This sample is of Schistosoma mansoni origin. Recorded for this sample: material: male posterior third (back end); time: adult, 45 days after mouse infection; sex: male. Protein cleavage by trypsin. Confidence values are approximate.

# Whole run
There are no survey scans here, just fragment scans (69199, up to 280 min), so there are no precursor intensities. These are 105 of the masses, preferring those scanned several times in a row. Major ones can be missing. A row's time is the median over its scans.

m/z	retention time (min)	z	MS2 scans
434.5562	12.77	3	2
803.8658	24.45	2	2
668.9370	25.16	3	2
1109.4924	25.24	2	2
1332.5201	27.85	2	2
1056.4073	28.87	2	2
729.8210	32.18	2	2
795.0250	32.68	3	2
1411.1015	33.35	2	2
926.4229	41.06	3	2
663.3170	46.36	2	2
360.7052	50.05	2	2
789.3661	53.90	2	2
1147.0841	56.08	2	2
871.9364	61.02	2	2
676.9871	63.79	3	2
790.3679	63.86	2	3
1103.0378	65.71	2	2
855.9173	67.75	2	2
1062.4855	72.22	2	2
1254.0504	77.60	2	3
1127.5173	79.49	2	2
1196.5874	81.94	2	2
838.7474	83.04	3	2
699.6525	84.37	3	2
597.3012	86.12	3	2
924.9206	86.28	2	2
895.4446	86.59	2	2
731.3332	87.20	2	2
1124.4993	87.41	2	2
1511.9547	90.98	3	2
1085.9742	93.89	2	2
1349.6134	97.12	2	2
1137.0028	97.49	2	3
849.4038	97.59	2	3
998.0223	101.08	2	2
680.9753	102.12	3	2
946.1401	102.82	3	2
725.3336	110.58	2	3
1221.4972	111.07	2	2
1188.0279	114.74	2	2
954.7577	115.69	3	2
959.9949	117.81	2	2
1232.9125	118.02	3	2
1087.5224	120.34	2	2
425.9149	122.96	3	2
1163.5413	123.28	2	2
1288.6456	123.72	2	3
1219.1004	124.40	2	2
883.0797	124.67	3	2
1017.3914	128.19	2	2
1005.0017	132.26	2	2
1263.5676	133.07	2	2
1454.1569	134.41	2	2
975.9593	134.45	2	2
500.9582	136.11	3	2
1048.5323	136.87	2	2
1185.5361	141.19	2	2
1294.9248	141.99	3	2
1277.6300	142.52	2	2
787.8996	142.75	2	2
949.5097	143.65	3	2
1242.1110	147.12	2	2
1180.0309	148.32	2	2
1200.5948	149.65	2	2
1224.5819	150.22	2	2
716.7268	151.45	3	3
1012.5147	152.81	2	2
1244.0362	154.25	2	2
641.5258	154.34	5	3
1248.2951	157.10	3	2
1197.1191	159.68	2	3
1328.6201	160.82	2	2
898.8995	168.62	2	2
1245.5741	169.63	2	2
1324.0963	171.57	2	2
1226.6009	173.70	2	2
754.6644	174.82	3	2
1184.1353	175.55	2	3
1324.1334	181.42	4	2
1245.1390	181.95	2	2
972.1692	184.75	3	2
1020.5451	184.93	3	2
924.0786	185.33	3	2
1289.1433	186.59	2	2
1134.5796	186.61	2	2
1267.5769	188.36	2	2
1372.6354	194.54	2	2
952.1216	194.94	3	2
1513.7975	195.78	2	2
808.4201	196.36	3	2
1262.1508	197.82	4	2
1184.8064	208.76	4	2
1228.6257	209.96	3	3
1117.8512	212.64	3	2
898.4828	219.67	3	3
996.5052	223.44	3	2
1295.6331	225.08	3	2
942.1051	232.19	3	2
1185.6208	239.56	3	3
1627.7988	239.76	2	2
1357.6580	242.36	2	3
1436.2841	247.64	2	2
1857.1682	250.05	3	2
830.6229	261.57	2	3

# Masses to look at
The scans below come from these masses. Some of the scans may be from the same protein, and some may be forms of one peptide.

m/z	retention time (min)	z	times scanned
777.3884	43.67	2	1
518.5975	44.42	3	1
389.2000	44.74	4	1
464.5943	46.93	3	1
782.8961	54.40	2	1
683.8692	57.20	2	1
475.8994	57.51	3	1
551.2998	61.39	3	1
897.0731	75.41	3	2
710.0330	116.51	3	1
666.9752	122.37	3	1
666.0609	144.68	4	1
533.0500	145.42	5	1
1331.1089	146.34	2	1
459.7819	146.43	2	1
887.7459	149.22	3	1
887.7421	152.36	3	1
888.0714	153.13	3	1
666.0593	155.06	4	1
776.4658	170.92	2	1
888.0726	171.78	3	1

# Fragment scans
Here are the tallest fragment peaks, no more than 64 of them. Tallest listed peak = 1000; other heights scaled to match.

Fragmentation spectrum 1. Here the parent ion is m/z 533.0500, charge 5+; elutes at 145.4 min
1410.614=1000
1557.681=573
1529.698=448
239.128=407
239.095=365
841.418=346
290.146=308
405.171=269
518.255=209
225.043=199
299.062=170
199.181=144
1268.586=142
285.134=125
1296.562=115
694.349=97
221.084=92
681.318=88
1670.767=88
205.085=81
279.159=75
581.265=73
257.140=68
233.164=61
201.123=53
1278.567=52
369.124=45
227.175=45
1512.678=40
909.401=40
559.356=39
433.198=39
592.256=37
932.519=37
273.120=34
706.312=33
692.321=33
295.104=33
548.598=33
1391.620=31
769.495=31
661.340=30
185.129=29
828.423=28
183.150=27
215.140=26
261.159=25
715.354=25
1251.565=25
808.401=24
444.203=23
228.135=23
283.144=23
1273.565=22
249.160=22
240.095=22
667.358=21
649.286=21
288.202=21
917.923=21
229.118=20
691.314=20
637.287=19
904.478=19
Matches:
1. HFGSYVTHETHNFIYFYLDDR (high)
Marked peaks:
| m/z | ion |
|---|---|
| 290.15 | y2 +DR |
| 405.17 | y3 +D |
| 518.26 | y4 +L |
| 681.32 | y5 +Y |
| 285.13 | b2 +HF |
| 691.31 | b6 |
| 1296.56 | b11 |
| 1410.61 | b12 +N |
| 1557.68 | b13 +F |
| 1670.77 | b14 +I |
| 273.12 | y2-NH3 |
| 1278.57 | b11-H2O |
| 257.14 | a2 |
| 201.12 | int VT |
| 229.12 | int LD |
| 233.16 | int FI-CO |
| 261.16 | int FI |

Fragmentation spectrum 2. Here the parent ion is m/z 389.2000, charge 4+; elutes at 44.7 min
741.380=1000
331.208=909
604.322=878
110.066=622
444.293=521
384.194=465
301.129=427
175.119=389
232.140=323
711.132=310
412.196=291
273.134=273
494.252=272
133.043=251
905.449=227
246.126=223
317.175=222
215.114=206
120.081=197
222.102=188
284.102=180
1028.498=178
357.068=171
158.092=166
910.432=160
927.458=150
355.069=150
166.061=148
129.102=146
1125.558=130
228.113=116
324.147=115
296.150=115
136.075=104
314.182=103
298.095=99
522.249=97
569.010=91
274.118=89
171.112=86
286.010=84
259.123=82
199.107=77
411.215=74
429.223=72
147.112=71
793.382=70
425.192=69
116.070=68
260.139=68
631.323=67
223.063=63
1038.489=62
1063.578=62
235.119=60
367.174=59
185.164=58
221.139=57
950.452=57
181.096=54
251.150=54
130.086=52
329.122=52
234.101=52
Matches:
1. KYHPTWHC(cam)IVGR (high)
Marked peaks:
| m/z | ion |
|---|---|
| 175.12 | y1 +R |
| 232.14 | y2 +G |
| 331.21 | y3 +V |
| 444.29 | y4 +I |
| 604.32 | y5 +C(cam) |
| 741.38 | y6 +H |
| 927.46 | y7 +W |
| 1028.50 | y8 +T |
| 1125.56 | y9 +P |
| 429.22 | b3 +KYH |
| 215.11 | b3²⁺ |
| 950.45 | b7 |
| 158.09 | y1-NH3 |
| 314.18 | y3-NH3 |
| 910.43 | y7-NH3 |
| 411.22 | b3-H2O |
| 412.20 | b3-NH3 |
| 171.11 | int PT-CO |
| 181.10 | int PT-H2O |
| 199.11 | int PT |
| 235.12 | int HP |
| 273.13 | int YH-CO |
| 296.15 | int WH-CO |
| 298.10 | int HC(cam) |
| 301.13 | int YH |
| 324.15 | int WH |
| 425.19 | int TWH |
| 133.04 | immonium C(cam) |
| 136.08 | immonium Y |

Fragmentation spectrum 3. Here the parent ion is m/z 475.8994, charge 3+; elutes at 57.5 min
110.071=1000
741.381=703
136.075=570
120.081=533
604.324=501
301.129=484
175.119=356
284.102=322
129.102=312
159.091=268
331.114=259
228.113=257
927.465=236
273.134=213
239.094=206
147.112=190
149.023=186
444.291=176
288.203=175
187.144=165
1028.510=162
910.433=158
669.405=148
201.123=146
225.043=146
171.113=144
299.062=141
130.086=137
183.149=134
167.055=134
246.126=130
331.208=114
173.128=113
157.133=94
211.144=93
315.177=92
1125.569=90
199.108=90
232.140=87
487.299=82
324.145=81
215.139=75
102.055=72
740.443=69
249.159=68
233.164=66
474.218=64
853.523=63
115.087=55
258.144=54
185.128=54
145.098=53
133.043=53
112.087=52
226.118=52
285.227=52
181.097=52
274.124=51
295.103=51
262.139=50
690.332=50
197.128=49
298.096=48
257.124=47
Relative to scan 2, the neutral mass is about 128.09 Da lighter. Recurring here: that scan's y2, y3, y4, y5, y6, y7, y8 and y9. Moved by the same mass: scan 2's b3 to 301.13 (b2 here).
Matches:
1. YHPTWHC(cam)IVGR (high)
Marked peaks:
| m/z | ion |
|---|---|
| 175.12 | y1 +R |
| 232.14 | y2 +G |
| 331.21 | y3 +V |
| 444.29 | y4 +I |
| 604.32 | y5 +C(cam) |
| 741.38 | y6 +H |
| 927.47 | y7 +W |
| 1028.51 | y8 +T |
| 1125.57 | y9 +P |
| 301.13 | b2 +YH |
| 910.43 | y7-NH3 |
| 273.13 | a2 |
| 171.11 | int PT-CO |
| 181.10 | int PT-H2O |
| 199.11 | int PT |
| 246.13 | int C(cam)I-CO |
| 274.12 | int C(cam)I |
| 298.10 | int HC(cam) |
| 324.15 | int WH |
| 110.07 | immonium H |
| 112.09 | immonium R-NH3 |
| 133.04 | immonium C(cam) |
| 136.08 | immonium Y |
| 159.09 | immonium W |

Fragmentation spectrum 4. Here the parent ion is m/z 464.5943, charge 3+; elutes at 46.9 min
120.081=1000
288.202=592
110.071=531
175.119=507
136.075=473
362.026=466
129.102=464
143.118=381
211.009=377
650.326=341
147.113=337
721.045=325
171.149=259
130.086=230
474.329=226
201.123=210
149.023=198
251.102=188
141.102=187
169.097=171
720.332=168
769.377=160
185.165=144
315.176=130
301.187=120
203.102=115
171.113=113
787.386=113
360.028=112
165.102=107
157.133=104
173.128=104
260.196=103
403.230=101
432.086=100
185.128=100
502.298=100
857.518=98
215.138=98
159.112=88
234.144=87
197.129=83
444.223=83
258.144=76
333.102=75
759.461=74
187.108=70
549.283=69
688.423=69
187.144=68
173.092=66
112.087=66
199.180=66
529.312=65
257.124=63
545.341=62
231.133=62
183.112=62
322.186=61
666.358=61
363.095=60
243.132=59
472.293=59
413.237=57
Matches:
1. KKSLEGTIQMTR (very low)
Marked peaks:
| m/z | ion |
|---|---|
| 175.12 | y1 +R |
| 129.10 | b2²⁺ +KK |
| 322.19 | b6²⁺ |
| 857.52 | b8 +TI |
| 112.09 | immonium R-NH3 |

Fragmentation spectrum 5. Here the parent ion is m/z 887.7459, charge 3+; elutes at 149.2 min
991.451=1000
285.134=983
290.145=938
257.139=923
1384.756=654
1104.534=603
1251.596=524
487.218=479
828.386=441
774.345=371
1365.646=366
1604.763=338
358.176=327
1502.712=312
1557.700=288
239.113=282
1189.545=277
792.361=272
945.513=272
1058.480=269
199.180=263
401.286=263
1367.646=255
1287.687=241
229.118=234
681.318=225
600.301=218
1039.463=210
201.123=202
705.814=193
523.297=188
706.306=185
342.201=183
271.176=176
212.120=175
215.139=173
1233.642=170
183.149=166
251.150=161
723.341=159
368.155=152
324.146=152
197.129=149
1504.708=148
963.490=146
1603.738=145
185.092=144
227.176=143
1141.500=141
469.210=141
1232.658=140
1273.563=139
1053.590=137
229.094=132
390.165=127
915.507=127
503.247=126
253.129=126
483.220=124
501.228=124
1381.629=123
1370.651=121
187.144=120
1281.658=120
The same neutral mass as scan 1, in a different charge state, but 4 min later. Recurring here: scan 1's b2, b13, y2 and y5.
Matches:
1. HFGSYVTHETHNFIYFYLDDR (high)
Marked peaks:
| m/z | ion |
|---|---|
| 290.15 | y2 +DR |
| 681.32 | y5 +YLD |
| 828.39 | y6 +F |
| 991.45 | y7 +Y |
| 1104.53 | y8 +I |
| 1251.60 | y9 +F |
| 1365.65 | y10 +N |
| 1502.71 | y11 +H |
| 1603.74 | y12 +T |
| 285.13 | b2 +HF |
| 792.36 | b7 |
| 1058.48 | b9 +HE |
| 705.81 | b12²⁺ +THN |
| 1557.70 | b13 +F |
| 501.23 | y4-NH3 |
| 487.22 | y7-H2O²⁺ |
| 324.15 | b3-H2O |
| 774.35 | b7-H2O |
| 1141.50 | b10-H2O |
| 257.14 | a2 |
| 201.12 | int VT |
| 229.12 | int LD |
| 239.11 | int TH |
| 368.16 | int THE |

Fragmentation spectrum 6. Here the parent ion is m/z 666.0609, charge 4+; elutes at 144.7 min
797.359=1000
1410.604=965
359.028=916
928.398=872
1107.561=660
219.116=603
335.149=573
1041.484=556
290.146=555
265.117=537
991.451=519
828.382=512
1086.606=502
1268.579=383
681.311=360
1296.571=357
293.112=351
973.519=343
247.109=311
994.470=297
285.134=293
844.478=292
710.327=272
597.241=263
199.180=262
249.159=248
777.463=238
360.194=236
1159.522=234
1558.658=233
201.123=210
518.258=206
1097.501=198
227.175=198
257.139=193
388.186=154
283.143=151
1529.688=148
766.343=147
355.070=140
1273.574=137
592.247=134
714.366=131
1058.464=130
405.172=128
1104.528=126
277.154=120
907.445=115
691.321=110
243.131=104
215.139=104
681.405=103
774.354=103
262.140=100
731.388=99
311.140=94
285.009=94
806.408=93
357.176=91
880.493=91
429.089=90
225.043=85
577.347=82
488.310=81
Same neutral mass as scan 1, in a different charge state. The peaks in common include that scan's b2, b6, b11, b12, y2, y3, y4 and y5.
Matches:
1. HFGSYVTHETHNFIYFYLDDR (high)
Marked peaks:
| m/z | ion |
|---|---|
| 290.15 | y2 +DR |
| 405.17 | y3 +D |
| 518.26 | y4 +L |
| 681.31 | y5 +Y |
| 828.38 | y6 +F |
| 991.45 | y7 +Y |
| 1104.53 | y8 +I |
| 285.13 | b2 +HF |
| 592.25 | b5 +GSY |
| 691.32 | b6 +V |
| 1058.46 | b9 +THE |
| 1159.52 | b10 +T |
| 1296.57 | b11 +H |
| 1410.60 | b12 +N |
| 774.35 | b7-H2O |
| 257.14 | a2 |
| 1268.58 | a11 |

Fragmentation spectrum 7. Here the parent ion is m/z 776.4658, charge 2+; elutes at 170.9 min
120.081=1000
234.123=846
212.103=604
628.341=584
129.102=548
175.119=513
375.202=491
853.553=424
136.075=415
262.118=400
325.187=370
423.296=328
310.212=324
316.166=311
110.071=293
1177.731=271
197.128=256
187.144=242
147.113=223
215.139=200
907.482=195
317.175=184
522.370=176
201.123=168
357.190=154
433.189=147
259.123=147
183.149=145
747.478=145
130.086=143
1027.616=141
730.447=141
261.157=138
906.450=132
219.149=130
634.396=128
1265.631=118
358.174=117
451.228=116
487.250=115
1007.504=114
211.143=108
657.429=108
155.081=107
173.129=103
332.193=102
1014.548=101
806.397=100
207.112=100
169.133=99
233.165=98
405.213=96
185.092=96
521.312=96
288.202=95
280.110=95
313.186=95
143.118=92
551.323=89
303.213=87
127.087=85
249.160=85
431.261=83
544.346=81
Matches:
1. NFLPNIPVILVANK (high)
Marked peaks:
| m/z | ion |
|---|---|
| 147.11 | y1 +K |
| 261.16 | y2 +N |
| 332.19 | y3 +A |
| 431.26 | y4 +V |
| 544.35 | y5 +L |
| 657.43 | y6 +I |
| 853.55 | y8 +PV |
| 1177.73 | y11 +PNI |
| 262.12 | b2 +NF |
| 375.20 | b3 +L |
| 129.10 | y1-H2O |
| 130.09 | y1-NH3 |
| 357.19 | b3-H2O |
| 358.17 | b3-NH3 |
| 234.12 | a2 |
| 310.21 | int IPV |
| 325.19 | int LPN |
| 423.30 | int IPVI |
| 521.31 | int PNIPV |
| 634.40 | int PNIPVI |
| 120.08 | immonium F |

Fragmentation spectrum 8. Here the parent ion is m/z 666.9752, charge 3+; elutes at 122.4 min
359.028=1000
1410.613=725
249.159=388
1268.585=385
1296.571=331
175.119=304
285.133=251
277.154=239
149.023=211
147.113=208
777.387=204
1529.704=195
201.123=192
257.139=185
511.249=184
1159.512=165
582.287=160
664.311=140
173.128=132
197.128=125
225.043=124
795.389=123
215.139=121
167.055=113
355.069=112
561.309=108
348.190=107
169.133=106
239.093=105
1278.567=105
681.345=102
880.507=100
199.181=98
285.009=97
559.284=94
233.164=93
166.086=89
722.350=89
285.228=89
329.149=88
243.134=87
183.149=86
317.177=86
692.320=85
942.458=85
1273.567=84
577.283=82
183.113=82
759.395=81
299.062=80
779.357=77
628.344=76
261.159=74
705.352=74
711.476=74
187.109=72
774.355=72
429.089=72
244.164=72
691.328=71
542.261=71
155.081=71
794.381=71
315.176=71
Against scan 1, the neutral mass is about 662.31 Da lighter. Recurring here: that scan's b2, b11 and b12.
Matches:
1. HFGSYVTHETHNFIYF (high)
Marked peaks:
| m/z | ion |
|---|---|
| 166.09 | y1 +F |
| 329.15 | y2 +Y |
| 285.13 | b2 +HF |
| 1159.51 | b10 |
| 1296.57 | b11 +H |
| 1410.61 | b12 +N |
| 774.36 | b7-H2O |
| 1278.57 | b11-H2O |
| 257.14 | a2 |
| 1268.59 | a11 |

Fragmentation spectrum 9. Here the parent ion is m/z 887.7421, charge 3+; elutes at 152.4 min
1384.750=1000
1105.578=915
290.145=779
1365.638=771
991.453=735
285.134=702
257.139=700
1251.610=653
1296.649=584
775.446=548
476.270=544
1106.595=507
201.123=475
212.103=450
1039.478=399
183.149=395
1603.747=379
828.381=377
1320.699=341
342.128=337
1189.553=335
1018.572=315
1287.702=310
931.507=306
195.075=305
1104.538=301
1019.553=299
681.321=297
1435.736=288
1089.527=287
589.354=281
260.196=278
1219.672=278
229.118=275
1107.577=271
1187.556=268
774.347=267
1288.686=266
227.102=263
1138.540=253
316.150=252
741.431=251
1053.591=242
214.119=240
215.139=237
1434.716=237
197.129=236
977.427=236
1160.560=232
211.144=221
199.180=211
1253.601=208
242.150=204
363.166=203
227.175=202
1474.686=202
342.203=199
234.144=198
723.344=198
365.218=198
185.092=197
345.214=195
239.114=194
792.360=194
The same neutral mass as scan 1, at another charge, but 7 min later. Recurring here: that scan's b2, y2 and y5.
Matches:
1. HFGSYVTHETHNFIYFYLDDR (high)
Marked peaks:
| m/z | ion |
|---|---|
| 290.15 | y2 +DR |
| 681.32 | y5 +YLD |
| 828.38 | y6 +F |
| 991.45 | y7 +Y |
| 1104.54 | y8 +I |
| 1251.61 | y9 +F |
| 1365.64 | y10 +N |
| 1603.75 | y12 +TH |
| 1160.56 | y18²⁺ |
| 285.13 | b2 +HF |
| 792.36 | b7 |
| 977.43 | y15-NH3²⁺ |
| 1253.60 | y20-H2O²⁺ |
| 774.35 | b7-H2O |
| 257.14 | a2 |

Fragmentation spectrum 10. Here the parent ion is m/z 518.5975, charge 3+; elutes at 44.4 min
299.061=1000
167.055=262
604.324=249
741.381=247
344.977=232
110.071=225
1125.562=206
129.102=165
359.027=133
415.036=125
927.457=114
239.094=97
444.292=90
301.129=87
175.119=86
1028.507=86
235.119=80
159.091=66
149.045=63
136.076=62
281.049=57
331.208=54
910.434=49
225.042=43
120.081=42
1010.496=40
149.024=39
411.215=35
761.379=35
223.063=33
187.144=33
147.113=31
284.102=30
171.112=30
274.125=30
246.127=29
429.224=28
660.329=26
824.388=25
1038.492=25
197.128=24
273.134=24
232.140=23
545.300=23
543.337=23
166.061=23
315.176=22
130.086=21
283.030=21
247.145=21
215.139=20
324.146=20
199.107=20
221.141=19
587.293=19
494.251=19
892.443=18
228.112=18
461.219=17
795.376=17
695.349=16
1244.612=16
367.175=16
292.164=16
Same neutral mass as scan 2, at another charge and at about the same time. Shared peaks include scan 2's y2, y3, y4, y5, y6, y7, y8 and y9.
Matches:
1. KYHPTWHC(cam)IVGR (high)
Marked peaks:
| m/z | ion |
|---|---|
| 175.12 | y1 +R |
| 232.14 | y2 +G |
| 331.21 | y3 +V |
| 444.29 | y4 +I |
| 604.32 | y5 +C(cam) |
| 741.38 | y6 +H |
| 927.46 | y7 +W |
| 1028.51 | y8 +T |
| 1125.56 | y9 +P |
| 292.16 | b2 +KY |
| 429.22 | b3 +H |
| 587.29 | y5-NH3 |
| 910.43 | y7-NH3 |
| 1010.50 | y8-H2O |
| 1244.61 | y10-H2O |
| 411.22 | b3-H2O |
| 110.07 | immonium H |
| 136.08 | immonium Y |
| 159.09 | immonium W |

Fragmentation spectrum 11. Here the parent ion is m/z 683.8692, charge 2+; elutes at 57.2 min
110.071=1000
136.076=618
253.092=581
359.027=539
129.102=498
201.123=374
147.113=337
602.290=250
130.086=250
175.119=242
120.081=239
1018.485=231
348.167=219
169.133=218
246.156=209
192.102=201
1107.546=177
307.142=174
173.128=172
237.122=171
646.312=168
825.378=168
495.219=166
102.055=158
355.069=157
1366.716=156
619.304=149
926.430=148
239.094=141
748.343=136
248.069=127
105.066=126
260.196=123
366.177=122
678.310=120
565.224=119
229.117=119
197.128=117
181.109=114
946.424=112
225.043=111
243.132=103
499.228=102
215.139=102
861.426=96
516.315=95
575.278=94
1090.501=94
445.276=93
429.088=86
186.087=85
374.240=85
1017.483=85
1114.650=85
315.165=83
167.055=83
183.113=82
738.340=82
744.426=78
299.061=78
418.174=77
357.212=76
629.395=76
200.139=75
Matches:
1. HDLEKDIAANIK (high)
Marked peaks:
| m/z | ion |
|---|---|
| 147.11 | y1 +K |
| 260.20 | y2 +I |
| 374.24 | y3 +N |
| 445.28 | y4 +A |
| 516.32 | y5 +A |
| 629.40 | y6 +I |
| 744.43 | y7 +D |
| 1114.65 | y10 +LEK |
| 253.09 | b2 +HD |
| 366.18 | b3 +L |
| 495.22 | b4 +E |
| 738.34 | b6 +KD |
| 1107.55 | b10 |
| 129.10 | y1-H2O |
| 130.09 | y1-NH3 |
| 357.21 | y3-NH3 |
| 348.17 | b3-H2O |
| 102.06 | immonium E |
| 110.07 | immonium H |

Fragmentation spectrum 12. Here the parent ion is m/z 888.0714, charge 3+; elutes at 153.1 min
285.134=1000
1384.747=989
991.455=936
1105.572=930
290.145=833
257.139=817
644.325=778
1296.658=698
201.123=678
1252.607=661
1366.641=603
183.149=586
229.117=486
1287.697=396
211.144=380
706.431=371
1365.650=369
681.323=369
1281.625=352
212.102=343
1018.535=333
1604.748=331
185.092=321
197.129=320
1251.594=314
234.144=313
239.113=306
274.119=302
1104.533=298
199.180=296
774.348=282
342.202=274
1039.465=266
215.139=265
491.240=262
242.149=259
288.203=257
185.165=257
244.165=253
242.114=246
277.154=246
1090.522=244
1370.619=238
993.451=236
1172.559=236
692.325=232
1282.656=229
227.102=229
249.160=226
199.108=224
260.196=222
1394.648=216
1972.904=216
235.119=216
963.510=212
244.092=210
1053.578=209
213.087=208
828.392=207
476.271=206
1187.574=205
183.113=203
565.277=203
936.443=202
Against scan 5, the neutral mass is about 0.98 Da heavier. The peaks in common include that scan's b2, y2, y5, y6, y7, y8 and y9. Shifted by that mass: scan 5's y10 to 1366.64, y12 to 1604.75.
Matches:
1. HFGSYVTHETHN(deam)FIYFYLDDR (medium)
2. HFGSYVTHETHNFIYFYLDDR at M+1 (very low)
The 1 Da shift has two readings: isotope or deamidation.
Marked peaks (top candidate):
| m/z | ion |
|---|---|
| 290.15 | y2 +DR |
| 681.32 | y5 +YLD |
| 828.39 | y6 +F |
| 991.46 | y7 +Y |
| 1104.53 | y8 +I |
| 1251.59 | y9 +F |
| 1366.64 | y10 +N(deam) |
| 1604.75 | y12 +TH |
| 285.13 | b2 +HF |
| 774.35 | b7-H2O |
| 257.14 | a2 |

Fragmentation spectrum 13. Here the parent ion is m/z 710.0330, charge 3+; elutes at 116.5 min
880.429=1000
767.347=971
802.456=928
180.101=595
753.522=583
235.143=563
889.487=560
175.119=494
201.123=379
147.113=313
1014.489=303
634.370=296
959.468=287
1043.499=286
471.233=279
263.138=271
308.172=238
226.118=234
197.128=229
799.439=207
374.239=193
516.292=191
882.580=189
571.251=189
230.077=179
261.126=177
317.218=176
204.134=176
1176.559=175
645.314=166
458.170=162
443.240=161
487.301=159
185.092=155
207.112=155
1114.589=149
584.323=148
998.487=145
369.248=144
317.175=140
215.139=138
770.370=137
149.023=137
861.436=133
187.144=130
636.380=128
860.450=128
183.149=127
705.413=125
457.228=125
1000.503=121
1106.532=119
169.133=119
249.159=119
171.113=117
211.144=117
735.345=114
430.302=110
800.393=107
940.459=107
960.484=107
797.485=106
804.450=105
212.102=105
Matches:
1. IGHYISEVDPQSPAFAAGLR (high)
Marked peaks:
| m/z | ion |
|---|---|
| 175.12 | y1 +R |
| 487.30 | y5 |
| 634.37 | y6 +F |
| 802.46 | y8 +PA |
| 889.49 | y9 +S |
| 1114.59 | y11 +PQ |
| 171.11 | b2 +IG |
| 308.17 | b3 +H |
| 471.23 | b4 +Y |
| 584.32 | b5 +I |
| 800.39 | b7 +SE |
| 1014.49 | b9 +VD |
| 443.24 | a4 |

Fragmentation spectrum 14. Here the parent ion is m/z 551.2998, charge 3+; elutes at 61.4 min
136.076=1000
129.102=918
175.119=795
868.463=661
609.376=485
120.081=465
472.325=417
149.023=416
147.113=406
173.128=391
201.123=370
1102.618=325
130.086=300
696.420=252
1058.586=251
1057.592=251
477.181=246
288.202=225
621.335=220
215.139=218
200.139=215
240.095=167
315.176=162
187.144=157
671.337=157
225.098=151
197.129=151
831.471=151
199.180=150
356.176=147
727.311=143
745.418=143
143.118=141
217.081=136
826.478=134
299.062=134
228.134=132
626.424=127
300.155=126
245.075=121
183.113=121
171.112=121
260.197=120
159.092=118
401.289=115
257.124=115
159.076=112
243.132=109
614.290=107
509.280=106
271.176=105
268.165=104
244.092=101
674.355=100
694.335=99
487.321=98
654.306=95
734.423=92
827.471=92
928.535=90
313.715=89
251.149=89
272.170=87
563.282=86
Matches:
1. KGELENIGDSHALIR (fairly high)
Marked peaks:
| m/z | ion |
|---|---|
| 175.12 | y1 +R |
| 288.20 | y2 +I |
| 401.29 | y3 +L |
| 472.33 | y4 +A |
| 609.38 | y5 +H |
| 696.42 | y6 +S |
| 868.46 | y8 +GD |
| 671.34 | b6 |
| 271.18 | y2-NH3 |
| 654.31 | b6-NH3 |
| 300.16 | int GEL |

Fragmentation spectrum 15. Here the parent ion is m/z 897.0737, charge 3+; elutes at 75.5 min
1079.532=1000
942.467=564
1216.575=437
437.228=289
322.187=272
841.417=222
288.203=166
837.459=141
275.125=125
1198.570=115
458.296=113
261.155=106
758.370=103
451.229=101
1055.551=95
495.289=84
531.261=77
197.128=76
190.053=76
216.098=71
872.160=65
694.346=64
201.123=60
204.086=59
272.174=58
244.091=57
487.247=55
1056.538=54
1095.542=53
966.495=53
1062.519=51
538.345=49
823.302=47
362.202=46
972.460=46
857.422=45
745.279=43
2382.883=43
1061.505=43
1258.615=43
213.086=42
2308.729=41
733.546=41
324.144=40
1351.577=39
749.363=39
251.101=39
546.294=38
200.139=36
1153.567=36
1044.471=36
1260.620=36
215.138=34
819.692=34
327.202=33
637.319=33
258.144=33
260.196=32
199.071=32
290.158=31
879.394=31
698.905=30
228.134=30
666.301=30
Matches: unknown

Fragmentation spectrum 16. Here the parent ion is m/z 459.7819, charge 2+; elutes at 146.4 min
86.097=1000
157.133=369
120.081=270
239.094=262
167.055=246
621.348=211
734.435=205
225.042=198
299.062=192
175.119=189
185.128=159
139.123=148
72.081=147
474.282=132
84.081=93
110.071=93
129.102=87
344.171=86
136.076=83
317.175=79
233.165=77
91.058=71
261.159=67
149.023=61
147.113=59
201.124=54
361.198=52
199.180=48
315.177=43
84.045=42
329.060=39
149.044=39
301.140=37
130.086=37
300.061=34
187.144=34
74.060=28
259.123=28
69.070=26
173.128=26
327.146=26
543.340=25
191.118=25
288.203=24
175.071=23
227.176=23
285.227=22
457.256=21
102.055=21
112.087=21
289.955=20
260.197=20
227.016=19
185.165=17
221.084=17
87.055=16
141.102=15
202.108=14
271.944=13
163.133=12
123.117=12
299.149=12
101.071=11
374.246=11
Matches:
1. ALLFLWR (high)
Marked peaks:
| m/z | ion |
|---|---|
| 175.12 | y1 +R |
| 361.20 | y2 +W |
| 474.28 | y3 +L |
| 621.35 | y4 +F |
| 734.44 | y5 +L |
| 185.13 | b2 +AL |
| 344.17 | y2-NH3 |
| 457.26 | y3-NH3 |
| 157.13 | a2 |
| 199.18 | int LL-CO |
| 227.18 | int LL |
| 233.17 | int LF-CO |
| 261.16 | int LF |
| 374.25 | int LLF |
| 86.10 | immonium L/I |
| 112.09 | immonium R-NH3 |
| 120.08 | immonium F |

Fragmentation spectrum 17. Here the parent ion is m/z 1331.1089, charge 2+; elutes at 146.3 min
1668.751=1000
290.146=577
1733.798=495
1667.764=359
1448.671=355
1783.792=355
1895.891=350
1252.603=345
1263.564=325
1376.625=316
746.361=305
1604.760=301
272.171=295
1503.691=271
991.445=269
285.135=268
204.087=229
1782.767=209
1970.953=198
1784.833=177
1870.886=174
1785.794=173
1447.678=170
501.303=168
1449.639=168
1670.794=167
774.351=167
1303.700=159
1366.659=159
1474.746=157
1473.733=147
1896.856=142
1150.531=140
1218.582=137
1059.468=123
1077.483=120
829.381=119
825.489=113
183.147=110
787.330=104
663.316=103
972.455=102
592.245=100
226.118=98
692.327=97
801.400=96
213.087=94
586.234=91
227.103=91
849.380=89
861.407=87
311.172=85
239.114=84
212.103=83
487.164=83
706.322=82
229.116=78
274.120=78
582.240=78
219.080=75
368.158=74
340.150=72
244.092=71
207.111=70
The same neutral mass as scan 9, in a different charge state, but 6 min earlier. The peaks in common include that scan's b2, y2 and y7.
Matches:
1. HFGSYVTHETHNFIYFYLDDR (low)
Marked peaks:
| m/z | ion |
|---|---|
| 290.15 | y2 +DR |
| 991.45 | y7 |
| 285.14 | b2 +HF |
| 592.25 | b5 +GSY |
| 1670.79 | b14 |
| 663.32 | y5-H2O |
| 774.35 | b7-H2O |

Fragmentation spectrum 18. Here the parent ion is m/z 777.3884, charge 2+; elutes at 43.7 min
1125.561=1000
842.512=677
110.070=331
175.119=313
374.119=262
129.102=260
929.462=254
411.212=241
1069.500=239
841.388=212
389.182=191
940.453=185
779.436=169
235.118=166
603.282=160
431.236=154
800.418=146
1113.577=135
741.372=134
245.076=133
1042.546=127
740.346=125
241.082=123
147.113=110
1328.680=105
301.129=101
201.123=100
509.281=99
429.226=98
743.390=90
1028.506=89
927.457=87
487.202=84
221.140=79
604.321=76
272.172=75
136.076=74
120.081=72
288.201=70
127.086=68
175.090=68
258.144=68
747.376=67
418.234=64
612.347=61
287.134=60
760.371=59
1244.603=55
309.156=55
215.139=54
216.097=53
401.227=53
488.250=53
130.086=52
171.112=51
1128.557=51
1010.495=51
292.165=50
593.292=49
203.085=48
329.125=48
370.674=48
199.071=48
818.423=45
The same neutral mass as scan 10, in a different charge state. Recurring here: scan 10's b2, b3, y1, y5, y6, y7, y8 and y9.
Matches:
1. KYHPTWHC(cam)IVGR (fairly high)
Marked peaks:
| m/z | ion |
|---|---|
| 175.12 | y1 +R |
| 604.32 | y5 |
| 741.37 | y6 +H |
| 927.46 | y7 +W |
| 1028.51 | y8 +T |
| 1125.56 | y9 +P |
| 292.17 | b2 +KY |
| 429.23 | b3 +H |
| 1010.50 | y8-H2O |
| 1244.60 | y10-H2O |
| 411.21 | b3-H2O |
| 603.28 | b9-H2O²⁺ |
| 401.23 | a3 |
| 110.07 | immonium H |
| 136.08 | immonium Y |

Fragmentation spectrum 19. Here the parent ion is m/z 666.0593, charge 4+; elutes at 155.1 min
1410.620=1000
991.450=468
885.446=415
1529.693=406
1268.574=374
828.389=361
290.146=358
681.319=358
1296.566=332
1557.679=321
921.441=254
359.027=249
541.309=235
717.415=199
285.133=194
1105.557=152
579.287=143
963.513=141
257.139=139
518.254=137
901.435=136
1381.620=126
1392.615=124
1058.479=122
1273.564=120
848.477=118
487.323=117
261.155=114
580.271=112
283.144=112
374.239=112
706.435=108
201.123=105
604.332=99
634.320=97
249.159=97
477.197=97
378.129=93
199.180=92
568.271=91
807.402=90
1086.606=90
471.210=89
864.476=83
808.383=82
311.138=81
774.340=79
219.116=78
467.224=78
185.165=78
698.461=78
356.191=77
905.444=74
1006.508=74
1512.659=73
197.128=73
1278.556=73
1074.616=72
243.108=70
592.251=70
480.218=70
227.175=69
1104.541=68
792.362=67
The same neutral mass as scan 9, at another charge, but 3 min later. Recurring here: scan 9's b2, b7, y2, y5, y6, y7 and y8.
Matches:
1. HFGSYVTHETHNFIYFYLDDR (high)
Marked peaks:
| m/z | ion |
|---|---|
| 290.15 | y2 +DR |
| 518.25 | y4 +LD |
| 681.32 | y5 +Y |
| 828.39 | y6 +F |
| 991.45 | y7 +Y |
| 1104.54 | y8 +I |
| 285.13 | b2 +HF |
| 592.25 | b5 +GSY |
| 792.36 | b7 +VT |
| 1058.48 | b9 +HE |
| 580.27 | b10²⁺ +T |
| 1296.57 | b11 +H |
| 1410.62 | b12 +N |
| 1557.68 | b13 +F |
| 1278.56 | b11-H2O |
| 1392.62 | b12-H2O |
| 257.14 | a2 |
| 1268.57 | a11 |
| 1529.69 | a13 |
| 201.12 | int VT |
| 283.14 | int YF-CO |
| 311.14 | int YF |
| 467.22 | int VTHE |
Likely also present: INDHVLDNIDDFVILNK, charge 3, m/z 666.35; its peaks: y2 261.16, y3 374.24, b4 480.22, y4 487.32, b5 579.29, b7 807.40, b8 921.44, y8 963.51

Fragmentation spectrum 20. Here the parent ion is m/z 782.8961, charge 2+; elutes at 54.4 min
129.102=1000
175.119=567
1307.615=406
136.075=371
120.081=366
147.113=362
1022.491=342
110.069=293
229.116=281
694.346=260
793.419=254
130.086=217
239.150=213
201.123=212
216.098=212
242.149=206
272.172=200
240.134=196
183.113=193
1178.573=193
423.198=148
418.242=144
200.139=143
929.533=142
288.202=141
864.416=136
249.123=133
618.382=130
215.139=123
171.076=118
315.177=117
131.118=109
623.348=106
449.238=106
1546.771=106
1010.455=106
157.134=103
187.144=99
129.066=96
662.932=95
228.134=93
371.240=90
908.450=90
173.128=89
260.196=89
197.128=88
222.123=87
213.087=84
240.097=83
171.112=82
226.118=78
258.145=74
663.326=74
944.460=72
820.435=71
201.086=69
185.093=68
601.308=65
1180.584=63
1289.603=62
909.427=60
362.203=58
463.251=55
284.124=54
Matches:
1. QKEGVNDVFETAAR at M+1 (high)
Marked peaks:
| m/z | ion |
|---|---|
| 175.12 | y1 +R |
| 418.24 | y4 +TAA |
| 694.35 | y6 +FE |
| 793.42 | y7 +V |
| 908.45 | y8 +D |
| 1022.49 | y9 +N |
| 1178.57 | y11 +GV |
| 1307.62 | y12 +E |
| 1289.60 | y12-H2O |
| 239.15 | b2-H2O |
| 240.13 | b2-NH3 |
| 120.08 | immonium F |

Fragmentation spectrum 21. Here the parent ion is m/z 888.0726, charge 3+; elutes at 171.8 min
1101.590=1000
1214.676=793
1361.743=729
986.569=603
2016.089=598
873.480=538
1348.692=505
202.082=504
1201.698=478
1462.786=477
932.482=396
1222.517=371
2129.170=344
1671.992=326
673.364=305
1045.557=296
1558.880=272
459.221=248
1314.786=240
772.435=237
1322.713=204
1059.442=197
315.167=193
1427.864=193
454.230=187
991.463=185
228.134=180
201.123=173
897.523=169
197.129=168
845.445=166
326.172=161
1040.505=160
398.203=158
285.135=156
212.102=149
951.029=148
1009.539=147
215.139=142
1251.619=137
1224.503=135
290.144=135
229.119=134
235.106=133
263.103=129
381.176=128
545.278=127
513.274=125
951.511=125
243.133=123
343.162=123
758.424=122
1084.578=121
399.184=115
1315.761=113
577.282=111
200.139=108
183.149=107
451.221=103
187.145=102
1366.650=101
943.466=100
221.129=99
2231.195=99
Matches:
1. HFGSYVTHETHN(deam)FIYFYLDDR (low)
Marked peaks:
| m/z | ion |
|---|---|
| 290.14 | y2 +DR |
| 991.46 | y7 |
| 1251.62 | y9 +FI |
| 1366.65 | y10 +N(deam) |
| 285.14 | b2 +HF |

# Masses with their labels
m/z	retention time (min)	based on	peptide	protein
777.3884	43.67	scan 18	KYHPTWHC(cam)IVGR	DLC
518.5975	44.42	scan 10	KYHPTWHC(cam)IVGR	DLC
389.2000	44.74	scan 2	KYHPTWHC(cam)IVGR	DLC
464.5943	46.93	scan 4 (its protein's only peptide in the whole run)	KKSLEGTIQMTR (only a guess)	PH domain-containing protein (A0A5K4F1T8), if the peptide is right (rests on one peptide)
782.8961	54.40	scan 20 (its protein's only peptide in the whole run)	QKEGVNDVFETAAR at M+1	Putative rho GTPase (G4VAJ6) (rests on one peptide)
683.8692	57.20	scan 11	HDLEKDIAANIK	DLC
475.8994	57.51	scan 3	YHPTWHC(cam)IVGR	DLC
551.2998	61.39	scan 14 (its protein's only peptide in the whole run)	KGELENIGDSHALIR	ER membrane protein complex subunit 3 (A0A5K4EBT6) (rests on one peptide)
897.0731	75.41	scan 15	no label	-
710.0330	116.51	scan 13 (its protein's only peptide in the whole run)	IGHYISEVDPQSPAFAAGLR	Putative pdz domain containing protein (G4VC85) (rests on one peptide)
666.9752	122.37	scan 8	HFGSYVTHETHNFIYF	DLC
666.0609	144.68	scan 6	HFGSYVTHETHNFIYFYLDDR	DLC
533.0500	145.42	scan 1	HFGSYVTHETHNFIYFYLDDR	DLC
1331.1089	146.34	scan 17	HFGSYVTHETHNFIYFYLDDR (uncertain)	DLC, if the peptide is right
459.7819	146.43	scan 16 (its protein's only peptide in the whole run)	ALLFLWR	Ufm1-specific protease 2 (A0A3Q0KV46) (rests on one peptide)
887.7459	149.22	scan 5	HFGSYVTHETHNFIYFYLDDR	DLC
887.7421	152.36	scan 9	HFGSYVTHETHNFIYFYLDDR	DLC
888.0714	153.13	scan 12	HFGSYVTHETHN(deam)FIYFYLDDR (uncertain)	DLC
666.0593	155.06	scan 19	HFGSYVTHETHNFIYFYLDDR	DLC
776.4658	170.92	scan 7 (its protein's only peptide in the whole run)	NFLPNIPVILVANK	Putative rho GTPase (G4VAJ6) (rests on one peptide)
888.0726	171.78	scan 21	HFGSYVTHETHN(deam)FIYFYLDDR (only a guess)	DLC, if the peptide is right

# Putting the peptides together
- Scans 1, 2, 3, 5, 6, 8, 9, 10, 11, 12, 18 and 19: 5 peptides of Dynein light chain (DLC, Q94758). These scans cover residues 32-43 and 49-81 of its 89 residues. Scans 17 and 21 may belong here too.
- Scans 7 and 20: 2 peptides of Putative rho GTPase (G4VAJ6). These scans cover residues 106-119 and 164-177 of its 192 residues.